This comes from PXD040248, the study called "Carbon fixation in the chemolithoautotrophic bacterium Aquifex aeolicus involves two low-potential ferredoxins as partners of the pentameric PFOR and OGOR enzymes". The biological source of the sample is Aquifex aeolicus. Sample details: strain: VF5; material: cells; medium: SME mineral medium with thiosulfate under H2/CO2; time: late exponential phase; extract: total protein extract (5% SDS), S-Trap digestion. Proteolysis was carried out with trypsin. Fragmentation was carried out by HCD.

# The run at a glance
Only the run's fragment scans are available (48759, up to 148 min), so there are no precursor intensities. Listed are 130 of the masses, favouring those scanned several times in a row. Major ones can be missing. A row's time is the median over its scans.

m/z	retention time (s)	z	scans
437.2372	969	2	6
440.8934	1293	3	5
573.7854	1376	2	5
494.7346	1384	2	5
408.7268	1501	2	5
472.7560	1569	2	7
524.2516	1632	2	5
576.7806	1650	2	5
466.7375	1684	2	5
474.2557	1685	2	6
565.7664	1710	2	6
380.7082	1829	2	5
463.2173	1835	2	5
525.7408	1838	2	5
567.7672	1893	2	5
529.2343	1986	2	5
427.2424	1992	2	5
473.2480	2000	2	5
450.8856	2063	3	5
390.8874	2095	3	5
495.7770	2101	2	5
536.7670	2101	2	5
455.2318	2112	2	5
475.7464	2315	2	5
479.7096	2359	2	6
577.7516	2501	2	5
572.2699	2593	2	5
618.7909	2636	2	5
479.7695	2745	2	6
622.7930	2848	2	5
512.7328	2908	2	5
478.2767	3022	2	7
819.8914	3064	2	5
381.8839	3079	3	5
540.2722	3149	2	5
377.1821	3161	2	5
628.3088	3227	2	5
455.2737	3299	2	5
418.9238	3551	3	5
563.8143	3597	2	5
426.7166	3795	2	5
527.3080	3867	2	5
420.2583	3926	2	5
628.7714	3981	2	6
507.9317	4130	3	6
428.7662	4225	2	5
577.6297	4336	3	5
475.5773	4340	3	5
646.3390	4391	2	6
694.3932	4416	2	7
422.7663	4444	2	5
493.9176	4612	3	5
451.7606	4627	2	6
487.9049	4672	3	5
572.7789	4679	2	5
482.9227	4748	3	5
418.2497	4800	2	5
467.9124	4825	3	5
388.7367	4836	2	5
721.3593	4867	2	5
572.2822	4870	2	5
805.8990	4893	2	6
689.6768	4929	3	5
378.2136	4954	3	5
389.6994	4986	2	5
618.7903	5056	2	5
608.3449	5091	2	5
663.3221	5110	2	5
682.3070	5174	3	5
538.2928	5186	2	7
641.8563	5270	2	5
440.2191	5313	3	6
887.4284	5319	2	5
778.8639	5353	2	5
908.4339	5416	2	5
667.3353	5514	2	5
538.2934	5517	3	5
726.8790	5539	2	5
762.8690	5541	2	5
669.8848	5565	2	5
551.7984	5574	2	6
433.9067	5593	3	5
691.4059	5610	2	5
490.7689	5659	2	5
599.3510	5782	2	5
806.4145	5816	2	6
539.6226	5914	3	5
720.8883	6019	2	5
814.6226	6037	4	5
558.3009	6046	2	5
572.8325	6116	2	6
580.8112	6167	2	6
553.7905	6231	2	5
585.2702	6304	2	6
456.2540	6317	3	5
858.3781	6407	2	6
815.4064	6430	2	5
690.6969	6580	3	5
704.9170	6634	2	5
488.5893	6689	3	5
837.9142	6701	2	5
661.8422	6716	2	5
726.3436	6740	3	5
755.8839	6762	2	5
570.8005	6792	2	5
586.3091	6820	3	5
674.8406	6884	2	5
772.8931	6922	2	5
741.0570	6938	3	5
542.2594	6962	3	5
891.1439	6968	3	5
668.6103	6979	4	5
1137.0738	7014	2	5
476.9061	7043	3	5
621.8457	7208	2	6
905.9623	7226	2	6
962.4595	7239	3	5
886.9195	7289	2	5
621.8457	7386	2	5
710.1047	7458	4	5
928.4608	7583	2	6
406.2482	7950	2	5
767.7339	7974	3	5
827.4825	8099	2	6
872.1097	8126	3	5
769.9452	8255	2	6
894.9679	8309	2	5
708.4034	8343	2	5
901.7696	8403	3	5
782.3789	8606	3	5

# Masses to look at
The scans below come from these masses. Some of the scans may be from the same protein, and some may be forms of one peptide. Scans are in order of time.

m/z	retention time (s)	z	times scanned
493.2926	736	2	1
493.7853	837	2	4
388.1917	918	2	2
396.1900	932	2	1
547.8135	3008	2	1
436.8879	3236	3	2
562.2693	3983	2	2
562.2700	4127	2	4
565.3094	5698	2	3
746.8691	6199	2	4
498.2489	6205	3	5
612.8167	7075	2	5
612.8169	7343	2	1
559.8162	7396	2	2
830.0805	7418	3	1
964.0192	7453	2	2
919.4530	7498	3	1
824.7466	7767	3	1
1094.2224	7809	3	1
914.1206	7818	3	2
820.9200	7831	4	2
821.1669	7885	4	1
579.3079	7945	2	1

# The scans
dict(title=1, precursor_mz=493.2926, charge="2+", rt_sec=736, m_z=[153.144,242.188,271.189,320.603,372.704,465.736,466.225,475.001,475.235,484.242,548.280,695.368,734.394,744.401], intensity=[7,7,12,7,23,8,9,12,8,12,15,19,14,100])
Sequence: LKPVTNGTR
Confidence: very likely, 90%
What each peak is: 548.280: y5; 744.401: y7; 372.704: y7++; 242.188: b2

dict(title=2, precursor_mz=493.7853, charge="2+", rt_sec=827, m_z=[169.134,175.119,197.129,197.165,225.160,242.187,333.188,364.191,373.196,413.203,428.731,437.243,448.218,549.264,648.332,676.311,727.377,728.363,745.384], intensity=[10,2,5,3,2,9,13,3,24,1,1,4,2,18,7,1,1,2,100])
Compared with scan 1, this peptide measures about 0.99 Da heavier. Shared peaks include scan 1's b2. Moved by the same mass, divided by the ion's charge: that scan's y5 to 549.264, y7 to 745.384, y7++ to 373.196.
Sequence: LKPVTN[Deamidated]GTR
Confidence: near certain, 99%
What each peak is: 175.119: y1; 333.188: y3; 448.218: y4; 549.264: y5; 648.332: y6; 745.384: y7; 373.196: y7++; 437.243: y8++; 242.187: b2; 727.377: y7-H2O; 728.363: y7-NH3; 364.191: y7-H2O++; 428.731: y8-NH3++; 225.160: b2-NH3; 169.134: PV-CO internal; 197.129: PV internal; 413.203: PVTN[Deamidated] internal

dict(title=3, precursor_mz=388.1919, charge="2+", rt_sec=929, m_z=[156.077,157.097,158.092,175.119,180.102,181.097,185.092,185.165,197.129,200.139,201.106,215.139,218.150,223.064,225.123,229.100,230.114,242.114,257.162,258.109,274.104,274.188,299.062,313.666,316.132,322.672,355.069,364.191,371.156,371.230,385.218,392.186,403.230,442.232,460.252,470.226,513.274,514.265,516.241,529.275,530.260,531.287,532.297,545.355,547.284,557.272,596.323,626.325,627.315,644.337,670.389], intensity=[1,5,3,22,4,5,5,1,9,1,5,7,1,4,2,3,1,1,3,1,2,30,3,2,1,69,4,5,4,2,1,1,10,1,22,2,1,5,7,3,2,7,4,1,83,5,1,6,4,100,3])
Sequence: MPSGEVR
Confidence: near certain, 99%
What each peak is: 175.119: y1; 274.188: y2; 403.230: y3; 460.252: y4; 547.284: y5; 644.337: y6; 322.672: y6++; 229.100: b2; 316.132: b3; 158.092: y1-NH3; 257.162: y2-NH3; 385.218: y3-H2O; 529.275: y5-H2O; 530.260: y5-NH3; 626.325: y6-H2O; 627.315: y6-NH3; 313.666: y6-H2O++; 201.106: a2; 157.097: PS-CO internal; 185.092: PS internal; 242.114: PSG internal; 274.104: SGE internal; 371.156: PSGE internal; 470.226: PSGEV internal

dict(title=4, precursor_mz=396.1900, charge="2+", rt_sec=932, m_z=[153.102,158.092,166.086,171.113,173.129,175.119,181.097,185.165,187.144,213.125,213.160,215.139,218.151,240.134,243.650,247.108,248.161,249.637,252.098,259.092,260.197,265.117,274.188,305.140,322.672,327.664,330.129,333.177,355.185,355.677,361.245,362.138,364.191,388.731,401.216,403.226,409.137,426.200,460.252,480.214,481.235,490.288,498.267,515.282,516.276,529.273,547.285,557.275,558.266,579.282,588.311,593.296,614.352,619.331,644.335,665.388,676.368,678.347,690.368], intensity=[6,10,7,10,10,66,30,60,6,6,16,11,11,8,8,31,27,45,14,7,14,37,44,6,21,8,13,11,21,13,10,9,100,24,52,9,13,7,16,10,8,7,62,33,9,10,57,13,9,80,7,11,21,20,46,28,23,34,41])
Relative to scan 3, the neutral mass is about 16.00 Da heavier. The peaks in common include scan 3's y1, y2, y3, y4, y5, y6 and y6++.
Sequence: M[Oxidation]PSGEVR
Confidence: near certain, 99%
What each peak is: 175.119: y1; 274.188: y2; 403.226: y3; 460.252: y4; 547.285: y5; 644.335: y6; 322.672: y6++; 158.092: y1-NH3; 529.273: y5-H2O; 181.097: b2-CH4SO; 364.191: p-CH4SO++

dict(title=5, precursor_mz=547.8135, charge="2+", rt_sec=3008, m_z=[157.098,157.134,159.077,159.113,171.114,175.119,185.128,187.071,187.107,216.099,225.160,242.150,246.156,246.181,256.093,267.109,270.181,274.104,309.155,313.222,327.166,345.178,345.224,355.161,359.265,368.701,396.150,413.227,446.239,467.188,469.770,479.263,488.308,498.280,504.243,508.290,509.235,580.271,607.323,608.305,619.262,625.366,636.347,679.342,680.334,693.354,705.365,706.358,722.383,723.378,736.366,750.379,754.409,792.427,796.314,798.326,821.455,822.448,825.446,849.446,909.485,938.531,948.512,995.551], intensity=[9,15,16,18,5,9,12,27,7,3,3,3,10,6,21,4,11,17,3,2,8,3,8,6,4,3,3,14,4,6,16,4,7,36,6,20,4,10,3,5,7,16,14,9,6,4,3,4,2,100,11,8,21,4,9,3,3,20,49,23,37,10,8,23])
Sequence: VGLAEHELVK
Confidence: near certain, 99%
What each peak is: 246.181: y2; 359.265: y3; 488.308: y4; 625.366: y5; 754.409: y6; 825.446: y7; 413.227: y7++; 938.531: y8; 469.770: y8++; 995.551: y9; 498.280: y9++; 157.098: b2; 270.181: b3; 607.323: b6; 736.366: b7; 849.446: b8; 948.512: b9; 368.701: y6-H2O++; 821.455: a8; 242.150: GLA internal; 396.150: EHE internal; 467.188: AEHE internal; 479.263: HELV internal; 509.235: EHEL internal
Probable co-eluting peptide: GESVSQYVAR, 2+, precursor 548.27. Ions: 175.119: y1; 187.071: b2; 246.156: y2; 274.104: b3; 345.224: y3; 508.290: y4; 636.347: y5; 723.378: y6; 822.448: y7; 909.485: y8

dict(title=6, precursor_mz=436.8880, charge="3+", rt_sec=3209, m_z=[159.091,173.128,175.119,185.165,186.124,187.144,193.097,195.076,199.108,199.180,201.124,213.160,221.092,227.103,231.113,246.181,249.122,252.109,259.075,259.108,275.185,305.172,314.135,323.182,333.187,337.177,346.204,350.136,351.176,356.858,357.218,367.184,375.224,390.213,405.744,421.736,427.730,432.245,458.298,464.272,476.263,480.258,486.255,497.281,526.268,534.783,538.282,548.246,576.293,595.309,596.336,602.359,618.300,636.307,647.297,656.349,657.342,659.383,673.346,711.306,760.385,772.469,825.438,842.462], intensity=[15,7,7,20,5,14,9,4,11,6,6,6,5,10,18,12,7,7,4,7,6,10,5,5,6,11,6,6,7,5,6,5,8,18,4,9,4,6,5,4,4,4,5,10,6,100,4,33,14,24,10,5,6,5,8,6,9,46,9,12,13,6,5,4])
Sequence: GKHPESPWGWK
Confidence: near certain, 99%
What each peak is: 333.187: y2; 390.213: y3; 576.293: y4; 673.346: y5; 337.177: y5++; 760.385: y6; 186.124: b2; 323.182: b3; 636.307: b6; 367.184: b7++; 305.172: b3-H2O; 618.300: b6-H2O; 159.091: Imm-W

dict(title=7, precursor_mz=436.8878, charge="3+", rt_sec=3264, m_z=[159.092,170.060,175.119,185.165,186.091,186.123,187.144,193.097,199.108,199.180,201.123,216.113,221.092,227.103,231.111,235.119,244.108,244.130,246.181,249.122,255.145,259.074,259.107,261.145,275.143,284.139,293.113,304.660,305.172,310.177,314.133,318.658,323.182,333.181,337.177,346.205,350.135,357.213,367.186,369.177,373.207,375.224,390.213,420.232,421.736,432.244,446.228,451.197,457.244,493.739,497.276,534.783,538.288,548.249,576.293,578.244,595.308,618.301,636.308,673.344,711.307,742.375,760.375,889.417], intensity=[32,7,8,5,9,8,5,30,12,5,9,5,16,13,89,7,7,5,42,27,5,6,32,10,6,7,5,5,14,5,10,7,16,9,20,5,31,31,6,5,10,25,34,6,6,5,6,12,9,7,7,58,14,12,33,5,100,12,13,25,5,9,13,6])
Same precursor as scan 6. Shared peaks include scan 6's b3, b6, b7++, y3, y4, y5, y5++ and y6.
Sequence: GKHPESPWGWK
Confidence: near certain, 99%
What each peak is: 390.213: y3; 576.293: y4; 673.344: y5; 337.177: y5++; 760.375: y6; 889.417: y7; 493.739: y8++; 186.123: b2; 323.182: b3; 420.232: b4; 275.143: b5++; 636.308: b6; 318.658: b6++; 367.186: b7++; 305.172: b3-H2O; 618.301: b6-H2O; 314.133: PES internal; 159.092: Imm-W

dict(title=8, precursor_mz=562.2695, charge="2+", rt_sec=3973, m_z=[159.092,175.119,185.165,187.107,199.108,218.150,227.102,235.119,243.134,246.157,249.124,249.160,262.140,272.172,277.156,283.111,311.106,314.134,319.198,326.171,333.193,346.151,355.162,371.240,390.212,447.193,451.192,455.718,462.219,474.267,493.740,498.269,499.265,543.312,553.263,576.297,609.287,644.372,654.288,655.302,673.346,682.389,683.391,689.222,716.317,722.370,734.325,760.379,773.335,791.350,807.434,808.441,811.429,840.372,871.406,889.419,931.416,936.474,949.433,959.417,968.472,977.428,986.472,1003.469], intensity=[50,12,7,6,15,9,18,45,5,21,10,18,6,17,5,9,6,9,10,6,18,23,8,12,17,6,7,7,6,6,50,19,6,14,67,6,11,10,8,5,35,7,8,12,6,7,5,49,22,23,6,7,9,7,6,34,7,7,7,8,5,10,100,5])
Relative to scan 7, this peptide measures about 185.12 Da lighter. The peaks in common include scan 7's y3, y4, y5, y6, y7 and y8++. Shifted by that mass: that scan's b4 to 235.119 (b2 here), b6 to 451.192 (b4 here).
Sequence: HPESPWGWK
Confidence: near certain, 99%
What each peak is: 333.193: y2; 390.212: y3; 576.297: y4; 673.346: y5; 760.379: y6; 889.419: y7; 986.472: y8; 493.740: y8++; 235.119: b2; 451.192: b4; 734.325: b6; 791.350: b7; 977.428: b8; 871.406: y7-H2O; 968.472: y8-H2O; 346.151: b3-H2O; 716.317: b6-H2O; 773.335: b7-H2O; 959.417: b8-H2O; 949.433: a8; 553.263: p-H2O++; 199.108: PE-CO internal; 227.102: PE internal; 314.134: PES internal; 654.288: PESPWG internal; 159.092: Imm-W

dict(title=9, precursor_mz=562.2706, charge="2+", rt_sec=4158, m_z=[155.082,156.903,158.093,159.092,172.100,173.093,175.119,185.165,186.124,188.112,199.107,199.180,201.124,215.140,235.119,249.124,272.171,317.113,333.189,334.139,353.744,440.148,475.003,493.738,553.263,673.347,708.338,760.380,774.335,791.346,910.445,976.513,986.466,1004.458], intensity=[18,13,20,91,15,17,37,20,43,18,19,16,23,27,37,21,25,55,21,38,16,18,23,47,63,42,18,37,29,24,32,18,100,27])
The same precursor as scan 8, but 3 min later. Shared peaks include scan 8's b2, b7, y2, y5, y6, y8 and y8++.
Sequence: HPESPWGWK
Confidence: near certain, 99%
What each peak is: 333.189: y2; 673.347: y5; 760.380: y6; 986.466: y8; 493.738: y8++; 235.119: b2; 791.346: b7; 553.263: p-H2O++; 159.092: Imm-W

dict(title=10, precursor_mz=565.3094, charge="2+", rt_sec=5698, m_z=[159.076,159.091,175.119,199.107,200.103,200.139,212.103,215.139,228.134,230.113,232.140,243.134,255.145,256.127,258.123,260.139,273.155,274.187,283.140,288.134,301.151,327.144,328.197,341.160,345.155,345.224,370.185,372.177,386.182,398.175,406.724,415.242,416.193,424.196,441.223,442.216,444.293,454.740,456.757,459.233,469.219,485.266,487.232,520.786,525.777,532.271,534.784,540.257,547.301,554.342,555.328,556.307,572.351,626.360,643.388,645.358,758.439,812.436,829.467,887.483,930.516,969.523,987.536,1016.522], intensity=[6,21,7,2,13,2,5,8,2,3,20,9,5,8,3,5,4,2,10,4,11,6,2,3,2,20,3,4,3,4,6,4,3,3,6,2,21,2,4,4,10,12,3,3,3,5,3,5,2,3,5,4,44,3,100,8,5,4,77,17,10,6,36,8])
Sequence: AAGTWAQVLGR
Confidence: near certain, 99%
What each peak is: 175.119: y1; 232.140: y2; 345.224: y3; 444.293: y4; 572.351: y5; 643.388: y6; 829.467: y7; 415.242: y7++; 930.516: y8; 987.536: y9; 200.103: b3; 301.151: b4; 487.232: b5; 328.197: y3-NH3; 555.328: y5-NH3; 626.360: y6-NH3; 812.436: y7-NH3; 406.724: y7-NH3++; 456.757: y8-H2O++; 969.523: y9-H2O; 485.266: y9-H2O++; 520.786: y10-H2O++; 283.140: b4-H2O; 469.219: b5-H2O; 540.257: b6-H2O; 273.155: a4; 459.233: a5; 556.307: p-H2O++; 159.076: GT internal; 200.139: QV-CO internal; 212.103: AGT-H2O internal; 228.134: QV internal; 230.113: AGT internal; 258.123: WA internal; 260.139: TW-CO internal; 288.134: TW internal; 327.144: GTW-H2O internal; 345.155: GTW internal; 386.182: WAQ internal; 416.193: AGTW internal; 159.091: Imm-W
Probable co-eluting peptide: IEELLEEVR, 2+, precursor 565.31. Ions: 243.134: b2; 274.187: y2; 372.177: b3; 532.271: y4; 645.358: y5; 758.439: y6; 887.483: y7; 1016.522: y8

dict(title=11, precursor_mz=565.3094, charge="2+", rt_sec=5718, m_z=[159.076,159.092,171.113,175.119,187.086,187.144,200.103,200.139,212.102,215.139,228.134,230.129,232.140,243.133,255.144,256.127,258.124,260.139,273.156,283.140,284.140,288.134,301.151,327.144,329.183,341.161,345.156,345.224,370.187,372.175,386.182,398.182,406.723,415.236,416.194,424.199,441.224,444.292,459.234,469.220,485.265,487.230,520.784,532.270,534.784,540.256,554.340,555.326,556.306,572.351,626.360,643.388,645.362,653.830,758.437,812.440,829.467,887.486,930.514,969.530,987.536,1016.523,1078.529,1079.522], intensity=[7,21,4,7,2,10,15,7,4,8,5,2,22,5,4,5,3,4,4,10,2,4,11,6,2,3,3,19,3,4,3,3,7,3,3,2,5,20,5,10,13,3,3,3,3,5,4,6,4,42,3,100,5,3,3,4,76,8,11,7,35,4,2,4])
Same precursor as scan 10 and at about the same time. Shared peaks include that scan's y3, y4, y5, y6, y7, y7++, y8 and y9.
Sequence: AAGTWAQVLGR
Confidence: near certain, 99%
What each peak is: 175.119: y1; 232.140: y2; 345.224: y3; 444.292: y4; 572.351: y5; 643.388: y6; 829.467: y7; 415.236: y7++; 930.514: y8; 987.536: y9; 200.103: b3; 301.151: b4; 487.230: b5; 555.326: y5-NH3; 626.360: y6-NH3; 812.440: y7-NH3; 406.723: y7-NH3++; 969.530: y9-H2O; 485.265: y9-H2O++; 520.784: y10-H2O++; 283.140: b4-H2O; 469.220: b5-H2O; 540.256: b6-H2O; 273.156: a4; 459.234: a5; 556.306: p-H2O++; 159.076: GT internal; 171.113: LG internal; 200.139: QV-CO internal; 228.134: QV internal; 230.129: WA-CO internal; 258.124: WA internal; 260.139: TW-CO internal; 288.134: TW internal; 327.144: GTW-H2O internal; 345.156: GTW internal; 386.182: WAQ internal; 416.194: AGTW internal; 159.092: Imm-W

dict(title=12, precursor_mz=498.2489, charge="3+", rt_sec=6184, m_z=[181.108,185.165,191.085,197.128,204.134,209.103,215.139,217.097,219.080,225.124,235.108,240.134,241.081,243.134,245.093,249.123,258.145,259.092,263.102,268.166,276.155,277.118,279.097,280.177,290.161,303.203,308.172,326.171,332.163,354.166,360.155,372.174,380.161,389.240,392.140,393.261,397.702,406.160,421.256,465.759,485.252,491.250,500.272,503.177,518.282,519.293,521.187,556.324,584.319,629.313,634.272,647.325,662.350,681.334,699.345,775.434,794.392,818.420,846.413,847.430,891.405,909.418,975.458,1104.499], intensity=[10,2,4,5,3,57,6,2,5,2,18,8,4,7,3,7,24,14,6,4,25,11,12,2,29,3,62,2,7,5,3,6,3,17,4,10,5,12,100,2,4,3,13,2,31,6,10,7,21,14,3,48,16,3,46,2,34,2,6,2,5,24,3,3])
Sequence: HAVLYDFEEIEK
Confidence: near certain, 99%
What each peak is: 276.155: y2; 389.240: y3; 518.282: y4; 647.325: y5; 794.392: y6; 397.702: y6++; 909.418: y7; 209.103: b2; 308.172: b3; 421.256: b4; 584.319: b5; 699.345: b6; 846.413: b7; 975.458: b8; 1104.499: b9; 258.145: y2-H2O; 500.272: y4-H2O; 629.313: y5-H2O; 891.405: y7-H2O; 290.161: b3-H2O; 681.334: b6-H2O; 181.108: a2; 280.177: a3; 393.261: a4; 556.324: a5; 818.420: a7; 215.139: EI-CO internal; 225.124: EI-H2O internal; 235.108: DF-CO internal; 241.081: EE-H2O internal; 243.134: EI internal; 249.123: FE-CO internal; 259.092: EE internal; 263.102: DF internal; 277.118: FE internal; 279.097: YD internal; 354.166: EEI-H2O internal; 372.174: EEI internal; 406.160: FEE internal; 491.250: VLYD internal; 521.187: DFEE internal

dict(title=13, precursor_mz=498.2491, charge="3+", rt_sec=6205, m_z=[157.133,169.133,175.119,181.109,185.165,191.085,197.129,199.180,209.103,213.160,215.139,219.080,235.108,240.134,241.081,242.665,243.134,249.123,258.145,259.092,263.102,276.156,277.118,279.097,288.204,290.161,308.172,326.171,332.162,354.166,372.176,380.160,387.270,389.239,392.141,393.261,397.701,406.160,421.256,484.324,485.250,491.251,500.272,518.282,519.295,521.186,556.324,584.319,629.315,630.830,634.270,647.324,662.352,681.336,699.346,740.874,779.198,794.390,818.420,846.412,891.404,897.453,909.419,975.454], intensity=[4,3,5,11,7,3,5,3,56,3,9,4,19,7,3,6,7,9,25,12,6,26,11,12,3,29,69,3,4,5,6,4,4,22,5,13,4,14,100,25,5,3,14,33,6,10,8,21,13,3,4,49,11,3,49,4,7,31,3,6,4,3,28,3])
Same precursor as scan 12 and at about the same time. Recurring here: that scan's b8, y2, y3, y4, y5, y6, y6++ and y7.
Sequence: HAVLYDFEEIEK
Confidence: near certain, 99%
What each peak is: 276.156: y2; 389.239: y3; 518.282: y4; 647.324: y5; 794.390: y6; 397.701: y6++; 909.419: y7; 209.103: b2; 308.172: b3; 421.256: b4; 584.319: b5; 699.346: b6; 846.412: b7; 975.454: b8; 258.145: y2-H2O; 500.272: y4-H2O; 629.315: y5-H2O; 891.404: y7-H2O; 290.161: b3-H2O; 681.336: b6-H2O; 181.109: a2; 393.261: a4; 556.324: a5; 818.420: a7; 185.165: VL-CO internal; 213.160: VL internal; 215.139: EI-CO internal; 235.108: DF-CO internal; 241.081: EE-H2O internal; 243.134: EI internal; 249.123: FE-CO internal; 259.092: EE internal; 263.102: DF internal; 277.118: FE internal; 279.097: YD internal; 354.166: EEI-H2O internal; 372.176: EEI internal; 406.160: FEE internal; 491.251: VLYD internal; 521.186: DFEE internal

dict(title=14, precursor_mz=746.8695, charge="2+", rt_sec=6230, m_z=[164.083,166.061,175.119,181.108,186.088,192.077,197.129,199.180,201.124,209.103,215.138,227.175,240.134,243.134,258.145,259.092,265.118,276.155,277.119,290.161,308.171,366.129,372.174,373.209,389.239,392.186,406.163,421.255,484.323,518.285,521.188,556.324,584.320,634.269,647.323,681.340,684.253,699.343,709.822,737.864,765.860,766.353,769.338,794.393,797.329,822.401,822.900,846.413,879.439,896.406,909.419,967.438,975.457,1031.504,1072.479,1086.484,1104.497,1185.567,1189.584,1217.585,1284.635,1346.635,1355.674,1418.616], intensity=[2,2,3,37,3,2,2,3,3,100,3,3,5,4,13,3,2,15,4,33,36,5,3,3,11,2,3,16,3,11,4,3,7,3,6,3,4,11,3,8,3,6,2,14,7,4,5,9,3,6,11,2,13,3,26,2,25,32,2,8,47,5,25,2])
The same neutral mass as scan 12, in a different charge state. Recurring here: that scan's b8, b9, y2, y3, y4, y5, y6 and y7.
Sequence: HAVLYDFEEIEK
Confidence: near certain, 99%
What each peak is: 276.155: y2; 389.239: y3; 518.285: y4; 647.323: y5; 794.393: y6; 909.419: y7; 1072.479: y8; 1185.567: y9; 1284.635: y10; 1355.674: y11; 209.103: b2; 308.171: b3; 421.255: b4; 584.320: b5; 699.343: b6; 846.413: b7; 975.457: b8; 1104.497: b9; 1217.585: b10; 1346.635: b11; 258.145: y2-H2O; 290.161: b3-H2O; 681.340: b6-H2O; 1086.484: b9-H2O; 181.108: a2; 556.324: a5; 1189.584: a10; 737.864: p-H2O++; 215.138: EI-CO internal; 243.134: EI internal; 259.092: EE internal; 277.119: FE internal; 372.174: EEI internal; 406.163: FEE internal; 521.188: DFEE internal

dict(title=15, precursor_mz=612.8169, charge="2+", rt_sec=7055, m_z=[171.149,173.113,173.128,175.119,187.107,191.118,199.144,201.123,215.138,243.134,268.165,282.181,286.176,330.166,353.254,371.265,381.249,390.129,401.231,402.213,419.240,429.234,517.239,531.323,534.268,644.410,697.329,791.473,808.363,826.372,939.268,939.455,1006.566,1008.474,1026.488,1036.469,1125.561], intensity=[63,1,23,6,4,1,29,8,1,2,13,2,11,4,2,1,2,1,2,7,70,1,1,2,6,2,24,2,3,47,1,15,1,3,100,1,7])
Sequence: VVSIEYDPFR
Confidence: near certain, 99%
What each peak is: 175.119: y1; 419.240: y3; 534.268: y4; 697.329: y5; 826.372: y6; 939.455: y7; 1026.488: y8; 1125.561: y9; 199.144: b2; 286.176: b3; 401.231: y3-H2O; 402.213: y3-NH3; 517.239: y4-NH3; 808.363: y6-H2O; 1008.474: y8-H2O; 268.165: b3-H2O; 381.249: b4-H2O; 171.149: a2; 173.128: SI-CO internal; 187.107: VS internal; 201.123: SI internal; 215.138: IE-CO internal; 243.134: IE internal; 330.166: SIE internal; 429.234: VSIE internal

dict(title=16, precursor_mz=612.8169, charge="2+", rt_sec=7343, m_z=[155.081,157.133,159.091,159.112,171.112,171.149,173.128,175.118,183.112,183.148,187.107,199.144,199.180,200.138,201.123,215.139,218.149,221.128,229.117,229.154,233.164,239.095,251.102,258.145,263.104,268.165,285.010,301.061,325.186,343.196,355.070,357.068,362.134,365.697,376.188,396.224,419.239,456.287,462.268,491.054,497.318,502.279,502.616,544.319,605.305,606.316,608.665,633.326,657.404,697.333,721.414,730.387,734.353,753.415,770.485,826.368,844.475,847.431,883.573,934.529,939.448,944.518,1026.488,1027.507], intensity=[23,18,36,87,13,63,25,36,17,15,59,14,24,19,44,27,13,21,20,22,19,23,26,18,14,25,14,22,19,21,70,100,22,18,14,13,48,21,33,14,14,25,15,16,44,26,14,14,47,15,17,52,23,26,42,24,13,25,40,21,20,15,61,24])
The same precursor as scan 15, but 5 min later. The peaks in common include scan 15's b2, y1, y3, y5, y6, y7 and y8.
Sequence: VVSIEYDPFR
Confidence: near certain, 99%
What each peak is: 175.118: y1; 419.239: y3; 697.333: y5; 826.368: y6; 939.448: y7; 1026.488: y8; 199.144: b2; 268.165: b3-H2O; 171.149: a2
Probable co-eluting peptide: ITQLLLANALR, 2+, precursor 613.38. Ions: 215.139: b2; 343.196: b3; 544.319: y5; 657.404: y6; 770.485: y7; 883.573: y8

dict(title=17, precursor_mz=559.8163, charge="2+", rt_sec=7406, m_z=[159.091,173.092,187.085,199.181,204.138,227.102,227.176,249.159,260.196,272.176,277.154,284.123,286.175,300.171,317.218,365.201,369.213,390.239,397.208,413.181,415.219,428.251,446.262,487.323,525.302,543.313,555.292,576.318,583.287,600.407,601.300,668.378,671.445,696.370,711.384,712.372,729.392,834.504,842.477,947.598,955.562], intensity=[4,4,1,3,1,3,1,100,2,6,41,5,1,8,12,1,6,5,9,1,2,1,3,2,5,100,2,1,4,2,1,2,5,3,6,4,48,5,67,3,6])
Sequence: YIIWPEGLK
Confidence: near certain, 99%
What each peak is: 260.196: y2; 317.218: y3; 446.262: y4; 543.313: y5; 729.392: y6; 365.201: y6++; 842.477: y7; 955.562: y8; 277.154: b2; 390.239: b3; 576.318: b4; 428.251: y4-H2O; 525.302: y5-H2O; 711.384: y6-H2O; 712.372: y6-NH3; 249.159: a2; 199.181: II-CO internal; 227.102: PE internal; 227.176: II internal; 272.176: IW-CO internal; 284.123: PEG internal; 300.171: IW internal; 397.208: PEGL internal; 413.181: WPE internal; 159.091: Imm-W
Probable co-eluting peptide: TALYAIGGILK, 2+, precursor 560.34. Ions: 173.092: b2; 286.175: b3; 487.323: y5; 600.407: y6; 671.445: y7; 834.504: y8; 947.598: y9

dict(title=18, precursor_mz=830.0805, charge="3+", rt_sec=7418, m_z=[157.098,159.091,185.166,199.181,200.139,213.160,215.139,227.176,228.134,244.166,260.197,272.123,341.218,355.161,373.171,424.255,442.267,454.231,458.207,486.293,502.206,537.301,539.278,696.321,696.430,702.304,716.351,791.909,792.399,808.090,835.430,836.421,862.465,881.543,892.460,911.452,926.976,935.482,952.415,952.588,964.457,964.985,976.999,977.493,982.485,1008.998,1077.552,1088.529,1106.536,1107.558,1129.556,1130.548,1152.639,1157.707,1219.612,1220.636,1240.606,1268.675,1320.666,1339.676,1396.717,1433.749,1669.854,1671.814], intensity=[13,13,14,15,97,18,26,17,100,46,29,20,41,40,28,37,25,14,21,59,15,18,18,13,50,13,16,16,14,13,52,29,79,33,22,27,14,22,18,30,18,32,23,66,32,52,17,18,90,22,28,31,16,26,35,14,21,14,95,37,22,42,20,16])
Sequence: VGDTVM[Oxidation]SISWEDAEAGKPLPEIK
Confidence: near certain, 99%
What each peak is: 260.197: y2; 486.293: y4; 696.430: y6; 881.543: y8; 952.588: y9; 1396.717: y13; 791.909: y14++; 1669.854: y15; 835.430: y15++; 935.482: y17++; 1008.998: y18++; 157.098: b2; 272.123: b3; 373.171: b4; 926.976: y17-NH3++; 976.999: y18-CH4SO++; 355.161: b4-H2O; 454.231: b5-H2O; 159.091: Imm-W

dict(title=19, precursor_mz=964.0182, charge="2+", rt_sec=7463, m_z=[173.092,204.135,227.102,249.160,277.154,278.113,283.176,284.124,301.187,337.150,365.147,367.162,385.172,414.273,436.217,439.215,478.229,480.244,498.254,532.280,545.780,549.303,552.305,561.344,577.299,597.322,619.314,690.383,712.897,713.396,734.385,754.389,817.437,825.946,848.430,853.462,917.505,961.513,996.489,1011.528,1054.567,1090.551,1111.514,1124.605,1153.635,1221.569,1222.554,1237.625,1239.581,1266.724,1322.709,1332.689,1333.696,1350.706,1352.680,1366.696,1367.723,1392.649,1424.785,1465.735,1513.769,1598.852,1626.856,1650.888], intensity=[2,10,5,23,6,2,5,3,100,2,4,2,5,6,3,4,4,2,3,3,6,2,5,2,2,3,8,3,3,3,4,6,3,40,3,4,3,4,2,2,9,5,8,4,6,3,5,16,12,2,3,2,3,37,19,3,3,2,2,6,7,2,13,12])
Sequence: YIPEGTIVHNIEFIPGK
Confidence: near certain, 99%
What each peak is: 204.135: y2; 301.187: y3; 414.273: y4; 561.344: y5; 690.383: y6; 917.505: y8; 1054.567: y9; 1153.635: y10; 1266.724: y11; 1424.785: y13; 712.897: y13++; 1650.888: y15; 825.946: y15++; 277.154: b2; 1366.696: b12; 1513.769: b13; 1626.856: b14; 283.176: y3-H2O; 817.437: y15-NH3++; 853.462: b15-H2O++; 249.160: a2; 1598.852: a14; 227.102: PE internal; 284.124: PEG internal; 385.172: PEGT internal; 498.254: PEGTI internal; 597.322: PEGTIV internal; 713.396: y13++ isotope
Probable co-eluting peptide: VSGGYLLQDEDTVLYEK, 2+, precursor 964.98. Ions: 439.215: y3; 552.305: y4; 577.299: b6; 996.489: y8; 1111.514: y9; 1239.581: y10; 1465.735: y12

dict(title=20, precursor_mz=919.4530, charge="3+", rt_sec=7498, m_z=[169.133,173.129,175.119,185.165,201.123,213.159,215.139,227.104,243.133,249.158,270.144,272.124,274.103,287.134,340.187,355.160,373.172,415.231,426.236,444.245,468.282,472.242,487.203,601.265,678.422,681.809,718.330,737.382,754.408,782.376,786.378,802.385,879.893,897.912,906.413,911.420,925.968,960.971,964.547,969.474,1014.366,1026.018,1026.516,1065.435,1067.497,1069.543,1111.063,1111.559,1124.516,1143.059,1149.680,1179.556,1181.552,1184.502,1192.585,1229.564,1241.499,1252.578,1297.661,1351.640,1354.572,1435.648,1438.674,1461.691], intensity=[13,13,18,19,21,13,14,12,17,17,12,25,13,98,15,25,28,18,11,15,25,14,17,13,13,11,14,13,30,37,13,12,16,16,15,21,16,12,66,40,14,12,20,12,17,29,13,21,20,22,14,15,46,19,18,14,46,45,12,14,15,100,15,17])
Compared with scan 18, this peptide measures about 268.12 Da heavier. Recurring here: scan 18's b3 and b4. Moved by the same mass, divided by the ion's charge: scan 18's y4 to 754.408 (y7 here), y6 to 964.547 (y9 here), y14++ to 925.968 (y17++ here), y15++ to 969.474 (y18++ here), y17++ to 1069.543 (y20++ here).
Sequence: VGDTVM[Oxidation]SISWEDAEAGKPLPEIKPGN
Confidence: very likely, 90%
What each peak is: 287.134: y3; 415.231: y4; 754.408: y7; 964.547: y9; 925.968: y17++; 969.474: y18++; 1026.018: y19++; 1069.543: y20++; 1143.059: y21++; 1192.585: y22++; 272.124: b3; 373.172: b4; 472.242: b5; 906.413: b9; 737.382: y7-NH3; 960.971: y18-NH3++; 1111.063: y21-CH4SO++; 355.160: b4-H2O; 601.265: b6-H2O; 444.245: a5; 274.103: GDT internal; 340.187: LPE internal; 468.282: PEIK internal; 678.422: PLPEIK internal; 1026.516: y19++ isotope; 1111.559: y21-CH4SO++ isotope

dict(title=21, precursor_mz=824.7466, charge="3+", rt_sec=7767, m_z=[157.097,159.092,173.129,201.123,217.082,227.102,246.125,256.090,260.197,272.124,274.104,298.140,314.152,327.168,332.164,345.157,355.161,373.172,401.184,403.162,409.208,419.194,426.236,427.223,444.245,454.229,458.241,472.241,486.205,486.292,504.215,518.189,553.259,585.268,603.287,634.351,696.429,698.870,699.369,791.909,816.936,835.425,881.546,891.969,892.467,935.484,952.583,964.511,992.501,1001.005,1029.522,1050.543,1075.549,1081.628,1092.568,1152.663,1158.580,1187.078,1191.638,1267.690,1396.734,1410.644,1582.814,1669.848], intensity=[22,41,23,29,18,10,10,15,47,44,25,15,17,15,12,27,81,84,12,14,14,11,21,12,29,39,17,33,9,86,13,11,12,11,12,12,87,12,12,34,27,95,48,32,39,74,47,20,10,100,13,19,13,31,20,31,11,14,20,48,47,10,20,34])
Relative to scan 18, the neutral mass is about 16.00 Da lighter. Recurring here: that scan's y6, y8, y9, y13, y14++, y15, y15++ and y17++. Shifted by that mass, divided by the ion's charge: that scan's y18++ to 1001.005.
Sequence: VGDTVMSISWEDAEAGKPLPEIK
Confidence: near certain, 99%
What each peak is: 260.197: y2; 486.292: y4; 696.429: y6; 881.546: y8; 952.583: y9; 1081.628: y10; 1152.663: y11; 1267.690: y12; 634.351: y12++; 1396.734: y13; 698.870: y13++; 1582.814: y14; 791.909: y14++; 1669.848: y15; 835.425: y15++; 891.969: y16++; 935.484: y17++; 1001.005: y18++; 1050.543: y19++; 1158.580: y21++; 1187.078: y22++; 157.097: b2; 272.124: b3; 373.172: b4; 472.241: b5; 603.287: b6; 355.161: b4-H2O; 454.229: b5-H2O; 585.268: b6-H2O; 444.245: a5; 173.129: TV-CO internal; 201.123: TV internal; 217.082: DT internal; 227.102: PE internal; 256.090: GDT-H2O internal; 274.104: GDT internal; 314.152: TVM-H2O internal; 332.164: TVM internal; 403.162: SWE internal; 419.194: TVMS internal; 518.189: SWED internal; 159.092: Imm-W; 699.369: y13++ isotope; 892.467: y16++ isotope

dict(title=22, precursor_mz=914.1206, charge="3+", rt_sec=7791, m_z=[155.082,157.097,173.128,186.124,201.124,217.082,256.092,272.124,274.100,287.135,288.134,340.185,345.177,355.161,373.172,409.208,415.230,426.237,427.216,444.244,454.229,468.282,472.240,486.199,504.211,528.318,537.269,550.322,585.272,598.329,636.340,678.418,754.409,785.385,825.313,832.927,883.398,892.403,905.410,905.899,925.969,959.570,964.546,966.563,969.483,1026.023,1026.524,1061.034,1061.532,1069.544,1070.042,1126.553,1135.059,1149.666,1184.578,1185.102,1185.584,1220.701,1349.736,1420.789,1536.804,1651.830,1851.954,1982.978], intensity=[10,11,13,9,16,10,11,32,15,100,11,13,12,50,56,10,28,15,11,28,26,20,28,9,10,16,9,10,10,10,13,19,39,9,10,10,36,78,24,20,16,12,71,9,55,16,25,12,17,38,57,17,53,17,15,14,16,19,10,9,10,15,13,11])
Against scan 20, this peptide measures about 16.00 Da lighter. Recurring here: scan 20's y3, y4, y7, y9, y17++, y18++, y19++ and y20++. Moved by the same mass, divided by the ion's charge: that scan's y21++ to 1135.059.
Sequence: VGDTVMSISWEDAEAGKPLPEIKPGN
Confidence: near certain, 99%
What each peak is: 287.135: y3; 415.230: y4; 528.318: y5; 754.409: y7; 964.546: y9; 1149.666: y11; 1220.701: y12; 1349.736: y13; 1420.789: y14; 832.927: y16++; 925.969: y17++; 969.483: y18++; 1026.023: y19++; 1069.544: y20++; 1135.059: y21++; 157.097: b2; 272.124: b3; 373.172: b4; 472.240: b5; 1061.034: y20-NH3++; 1126.553: y21-NH3++; 355.161: b4-H2O; 454.229: b5-H2O; 585.272: b6-H2O; 785.385: b8-H2O; 345.177: a4; 444.244: a5; 155.082: PG internal; 173.128: TV-CO internal; 186.124: GK internal; 201.124: TV internal; 217.082: DT internal; 340.185: LPE internal; 468.282: PEIK internal; 550.322: PLPEI internal; 678.418: PLPEIK internal; 1026.524: y19++ isotope; 1061.532: y20-NH3++ isotope; 1070.042: y20++ isotope

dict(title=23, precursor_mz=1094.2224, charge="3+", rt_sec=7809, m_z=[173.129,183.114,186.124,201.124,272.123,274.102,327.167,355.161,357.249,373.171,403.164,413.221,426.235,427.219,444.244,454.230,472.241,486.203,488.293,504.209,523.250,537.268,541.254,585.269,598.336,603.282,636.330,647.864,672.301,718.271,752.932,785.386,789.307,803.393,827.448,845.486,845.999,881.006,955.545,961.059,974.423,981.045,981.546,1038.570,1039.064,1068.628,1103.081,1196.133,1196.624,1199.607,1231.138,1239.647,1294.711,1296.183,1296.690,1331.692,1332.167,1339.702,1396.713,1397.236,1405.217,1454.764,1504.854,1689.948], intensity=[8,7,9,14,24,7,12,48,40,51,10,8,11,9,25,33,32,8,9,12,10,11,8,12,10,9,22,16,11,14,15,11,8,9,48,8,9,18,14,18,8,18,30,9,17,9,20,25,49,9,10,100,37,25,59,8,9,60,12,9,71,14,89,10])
Relative to scan 22, the neutral mass is about 540.31 Da heavier. Shared peaks include scan 22's b3, b4 and b5. Shifted by that mass: that scan's y3 to 827.448 (y8 here), y4 to 955.545 (y9 here), y5 to 1068.628 (y10 here), y7 to 1294.711 (y12 here), y9 to 1504.854 (y14 here).
Sequence: VGDTVMSISWEDAEAGKPLPEIKPGNAMPLK
Confidence: near certain, 99%
What each peak is: 357.249: y3; 488.293: y4; 827.448: y8; 955.545: y9; 1068.628: y10; 1294.711: y12; 647.864: y12++; 1504.854: y14; 752.932: y14++; 1689.948: y16; 845.486: y16++; 881.006: y17++; 981.045: y19++; 1038.570: y20++; 1103.081: y21++; 1196.133: y22++; 1239.647: y23++; 1296.183: y24++; 1339.702: y25++; 1405.217: y26++; 1454.764: y27++; 272.123: b3; 373.171: b4; 472.241: b5; 603.282: b6; 803.393: b8; 1231.138: y23-NH3++; 1396.713: y26-NH3++; 355.161: b4-H2O; 454.230: b5-H2O; 585.269: b6-H2O; 672.301: b7-H2O; 785.386: b8-H2O; 444.244: a5; 173.129: TV-CO internal; 183.114: TV-H2O internal; 186.124: GK internal; 201.124: TV internal; 274.102: GDT internal; 403.164: SWE internal; 413.221: AMPL internal; 981.546: y19++ isotope; 1039.064: y20++ isotope; 1296.690: y24++ isotope

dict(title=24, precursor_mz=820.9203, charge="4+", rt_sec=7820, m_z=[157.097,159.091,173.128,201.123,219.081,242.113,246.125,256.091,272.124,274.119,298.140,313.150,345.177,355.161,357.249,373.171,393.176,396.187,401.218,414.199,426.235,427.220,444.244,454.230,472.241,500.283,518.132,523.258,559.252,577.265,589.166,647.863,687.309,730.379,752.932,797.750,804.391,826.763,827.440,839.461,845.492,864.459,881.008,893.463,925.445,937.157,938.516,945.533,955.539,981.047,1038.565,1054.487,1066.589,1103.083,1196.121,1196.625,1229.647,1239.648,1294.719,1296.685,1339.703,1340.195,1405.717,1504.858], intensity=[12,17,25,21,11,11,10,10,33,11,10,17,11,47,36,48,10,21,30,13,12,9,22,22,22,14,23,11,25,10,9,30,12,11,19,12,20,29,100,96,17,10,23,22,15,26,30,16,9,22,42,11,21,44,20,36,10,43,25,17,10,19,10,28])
Same neutral mass as scan 23, at another charge and at about the same time. Shared peaks include that scan's y16++, y17++, y19++, y20++, y21++, y22++, y23++ and y25++.
Sequence: VGDTVMSISWEDAEAGKPLPEIKPGNAMPLK
Confidence: near certain, 99%
What each peak is: 357.249: y3; 827.440: y8; 955.539: y9; 1294.719: y12; 647.863: y12++; 1504.858: y14; 752.932: y14++; 845.492: y16++; 881.008: y17++; 945.533: y18++; 981.047: y19++; 1038.565: y20++; 1103.083: y21++; 1196.121: y22++; 797.750: y22+++; 1239.648: y23++; 826.763: y23+++; 864.459: y24+++; 1339.703: y25++; 893.463: y25+++; 937.157: y26+++; 157.097: b2; 272.124: b3; 373.171: b4; 472.241: b5; 938.516: y9-NH3; 355.161: b4-H2O; 454.230: b5-H2O; 345.177: a4; 444.244: a5; 173.128: TV-CO internal; 201.123: TV internal; 219.081: MS internal; 246.125: SW-CO internal; 274.119: SW internal; 159.091: Imm-W; 1196.625: y22++ isotope; 1340.195: y25++ isotope

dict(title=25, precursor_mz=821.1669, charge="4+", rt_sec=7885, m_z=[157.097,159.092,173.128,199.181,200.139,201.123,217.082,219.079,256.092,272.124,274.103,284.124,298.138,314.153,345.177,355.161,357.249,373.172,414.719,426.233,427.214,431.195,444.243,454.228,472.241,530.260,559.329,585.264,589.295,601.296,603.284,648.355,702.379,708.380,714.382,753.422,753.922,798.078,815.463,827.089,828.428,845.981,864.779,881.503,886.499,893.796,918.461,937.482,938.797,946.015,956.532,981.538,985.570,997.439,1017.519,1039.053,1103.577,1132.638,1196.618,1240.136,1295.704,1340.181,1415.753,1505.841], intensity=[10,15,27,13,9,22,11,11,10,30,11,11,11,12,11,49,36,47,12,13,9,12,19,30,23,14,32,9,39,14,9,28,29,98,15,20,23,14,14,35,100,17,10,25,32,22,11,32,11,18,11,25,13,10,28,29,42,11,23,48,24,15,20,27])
Against scan 24, the neutral mass is about 0.99 Da heavier. The peaks in common include scan 24's b2, b3, b4, b5 and y3. Shifted by that mass, divided by the ion's charge: scan 24's y8 to 828.428, y9 to 956.532, y12 to 1295.704, y12++ to 648.355, y14 to 1505.841.
Sequence: VGDTVMSISWEDAEAGKPLPEIKPGN[Deamidated]AMPLK
Confidence: very likely, 95%
What each peak is: 357.249: y3; 559.329: y5; 828.428: y8; 414.719: y8++; 956.532: y9; 1295.704: y12; 648.355: y12++; 1505.841: y14; 753.422: y14++; 845.981: y16++; 881.503: y17++; 946.015: y18++; 981.538: y19++; 1039.053: y20++; 1103.577: y21++; 1196.618: y22++; 798.078: y22+++; 1240.136: y23++; 827.089: y23+++; 864.779: y24+++; 1340.181: y25++; 893.796: y25+++; 937.482: y26+++; 157.097: b2; 272.124: b3; 373.172: b4; 472.241: b5; 603.284: b6; 355.161: b4-H2O; 454.228: b5-H2O; 585.264: b6-H2O; 345.177: a4; 444.243: a5; 173.128: TV-CO internal; 201.123: TV internal; 217.082: DT internal; 219.079: MS internal; 256.092: GDT-H2O internal; 274.103: GDT internal; 159.092: Imm-W; 753.922: y14++ isotope

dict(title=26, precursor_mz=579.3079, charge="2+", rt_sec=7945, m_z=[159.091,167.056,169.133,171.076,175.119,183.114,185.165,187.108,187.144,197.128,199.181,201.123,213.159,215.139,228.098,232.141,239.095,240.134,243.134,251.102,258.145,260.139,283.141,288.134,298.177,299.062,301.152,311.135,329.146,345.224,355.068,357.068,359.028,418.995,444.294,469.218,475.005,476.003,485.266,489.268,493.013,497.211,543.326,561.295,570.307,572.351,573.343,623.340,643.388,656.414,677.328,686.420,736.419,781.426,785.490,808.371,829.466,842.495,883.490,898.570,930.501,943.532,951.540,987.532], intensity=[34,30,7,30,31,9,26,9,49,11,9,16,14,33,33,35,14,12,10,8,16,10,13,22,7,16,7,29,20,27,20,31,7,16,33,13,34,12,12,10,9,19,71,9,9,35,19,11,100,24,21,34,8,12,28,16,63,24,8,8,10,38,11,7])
Relative to scan 10, the neutral mass is about 28.00 Da heavier. Shared peaks include scan 10's y1, y2, y3, y4, y5, y6, y7 and y9. Shifted by that mass: that scan's b3 to 228.098, b4 to 329.146.
Sequence: [Formyl]-AAGTWAQVLGR
Confidence: very likely, 90%
What each peak is: 175.119: y1; 232.141: y2; 345.224: y3; 444.294: y4; 572.351: y5; 643.388: y6; 829.466: y7; 987.532: y9; 171.076: b2; 228.098: b3; 329.146: b4; 485.266: y9-H2O++; 311.135: b4-H2O; 497.211: b5-H2O; 301.152: a4; 570.307: p-H2O++; 159.091: Imm-W

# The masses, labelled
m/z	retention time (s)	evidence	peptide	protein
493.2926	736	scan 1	LKPVTNGTR	rplB
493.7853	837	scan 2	LKPVTN[Deamidated]GTR	rplB
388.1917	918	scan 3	MPSGEVR	rplB
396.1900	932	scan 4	M[Oxidation]PSGEVR	rplB
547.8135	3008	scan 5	VGLAEHELVK	rplB
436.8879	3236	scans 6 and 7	GKHPESPWGWK	rplB
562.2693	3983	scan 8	HPESPWGWK	rplB
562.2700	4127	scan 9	HPESPWGWK	rplB
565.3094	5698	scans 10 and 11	AAGTWAQVLGR	rplB
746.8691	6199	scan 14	HAVLYDFEEIEK	rplB
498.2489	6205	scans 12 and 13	HAVLYDFEEIEK	rplB
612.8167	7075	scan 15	VVSIEYDPFR	rplB
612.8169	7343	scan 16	VVSIEYDPFR	rplB
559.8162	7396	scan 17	YIIWPEGLK	rplB
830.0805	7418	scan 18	VGDTVM[Oxidation]SISWEDAEAGKPLPEIK	rplB
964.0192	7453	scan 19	YIPEGTIVHNIEFIPGK	rplB
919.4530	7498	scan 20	VGDTVM[Oxidation]SISWEDAEAGKPLPEIKPGN	rplB
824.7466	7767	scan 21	VGDTVMSISWEDAEAGKPLPEIK	rplB
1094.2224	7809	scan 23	VGDTVMSISWEDAEAGKPLPEIKPGNAMPLK	rplB
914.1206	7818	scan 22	VGDTVMSISWEDAEAGKPLPEIKPGN	rplB
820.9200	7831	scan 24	VGDTVMSISWEDAEAGKPLPEIKPGNAMPLK	rplB
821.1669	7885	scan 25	VGDTVMSISWEDAEAGKPLPEIKPGN[Deamidated]AMPLK	rplB
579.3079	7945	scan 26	[Formyl]-AAGTWAQVLGR	rplB

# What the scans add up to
- Scans 1, 2, 3, 4, 5, 6, 7, 8, 9, 10, 11, 12, 13, 14, 15, 16, 17, 18, 19, 20, 21, 22, 23, 24, 25 and 26: 13 peptides of Large ribosomal subunit protein uL2 (rplB, O66434). These scans cover residues 6-26, 94-103, 119-175, 182-192, 203-209, 222-231 and 268-278 of its 304 residues.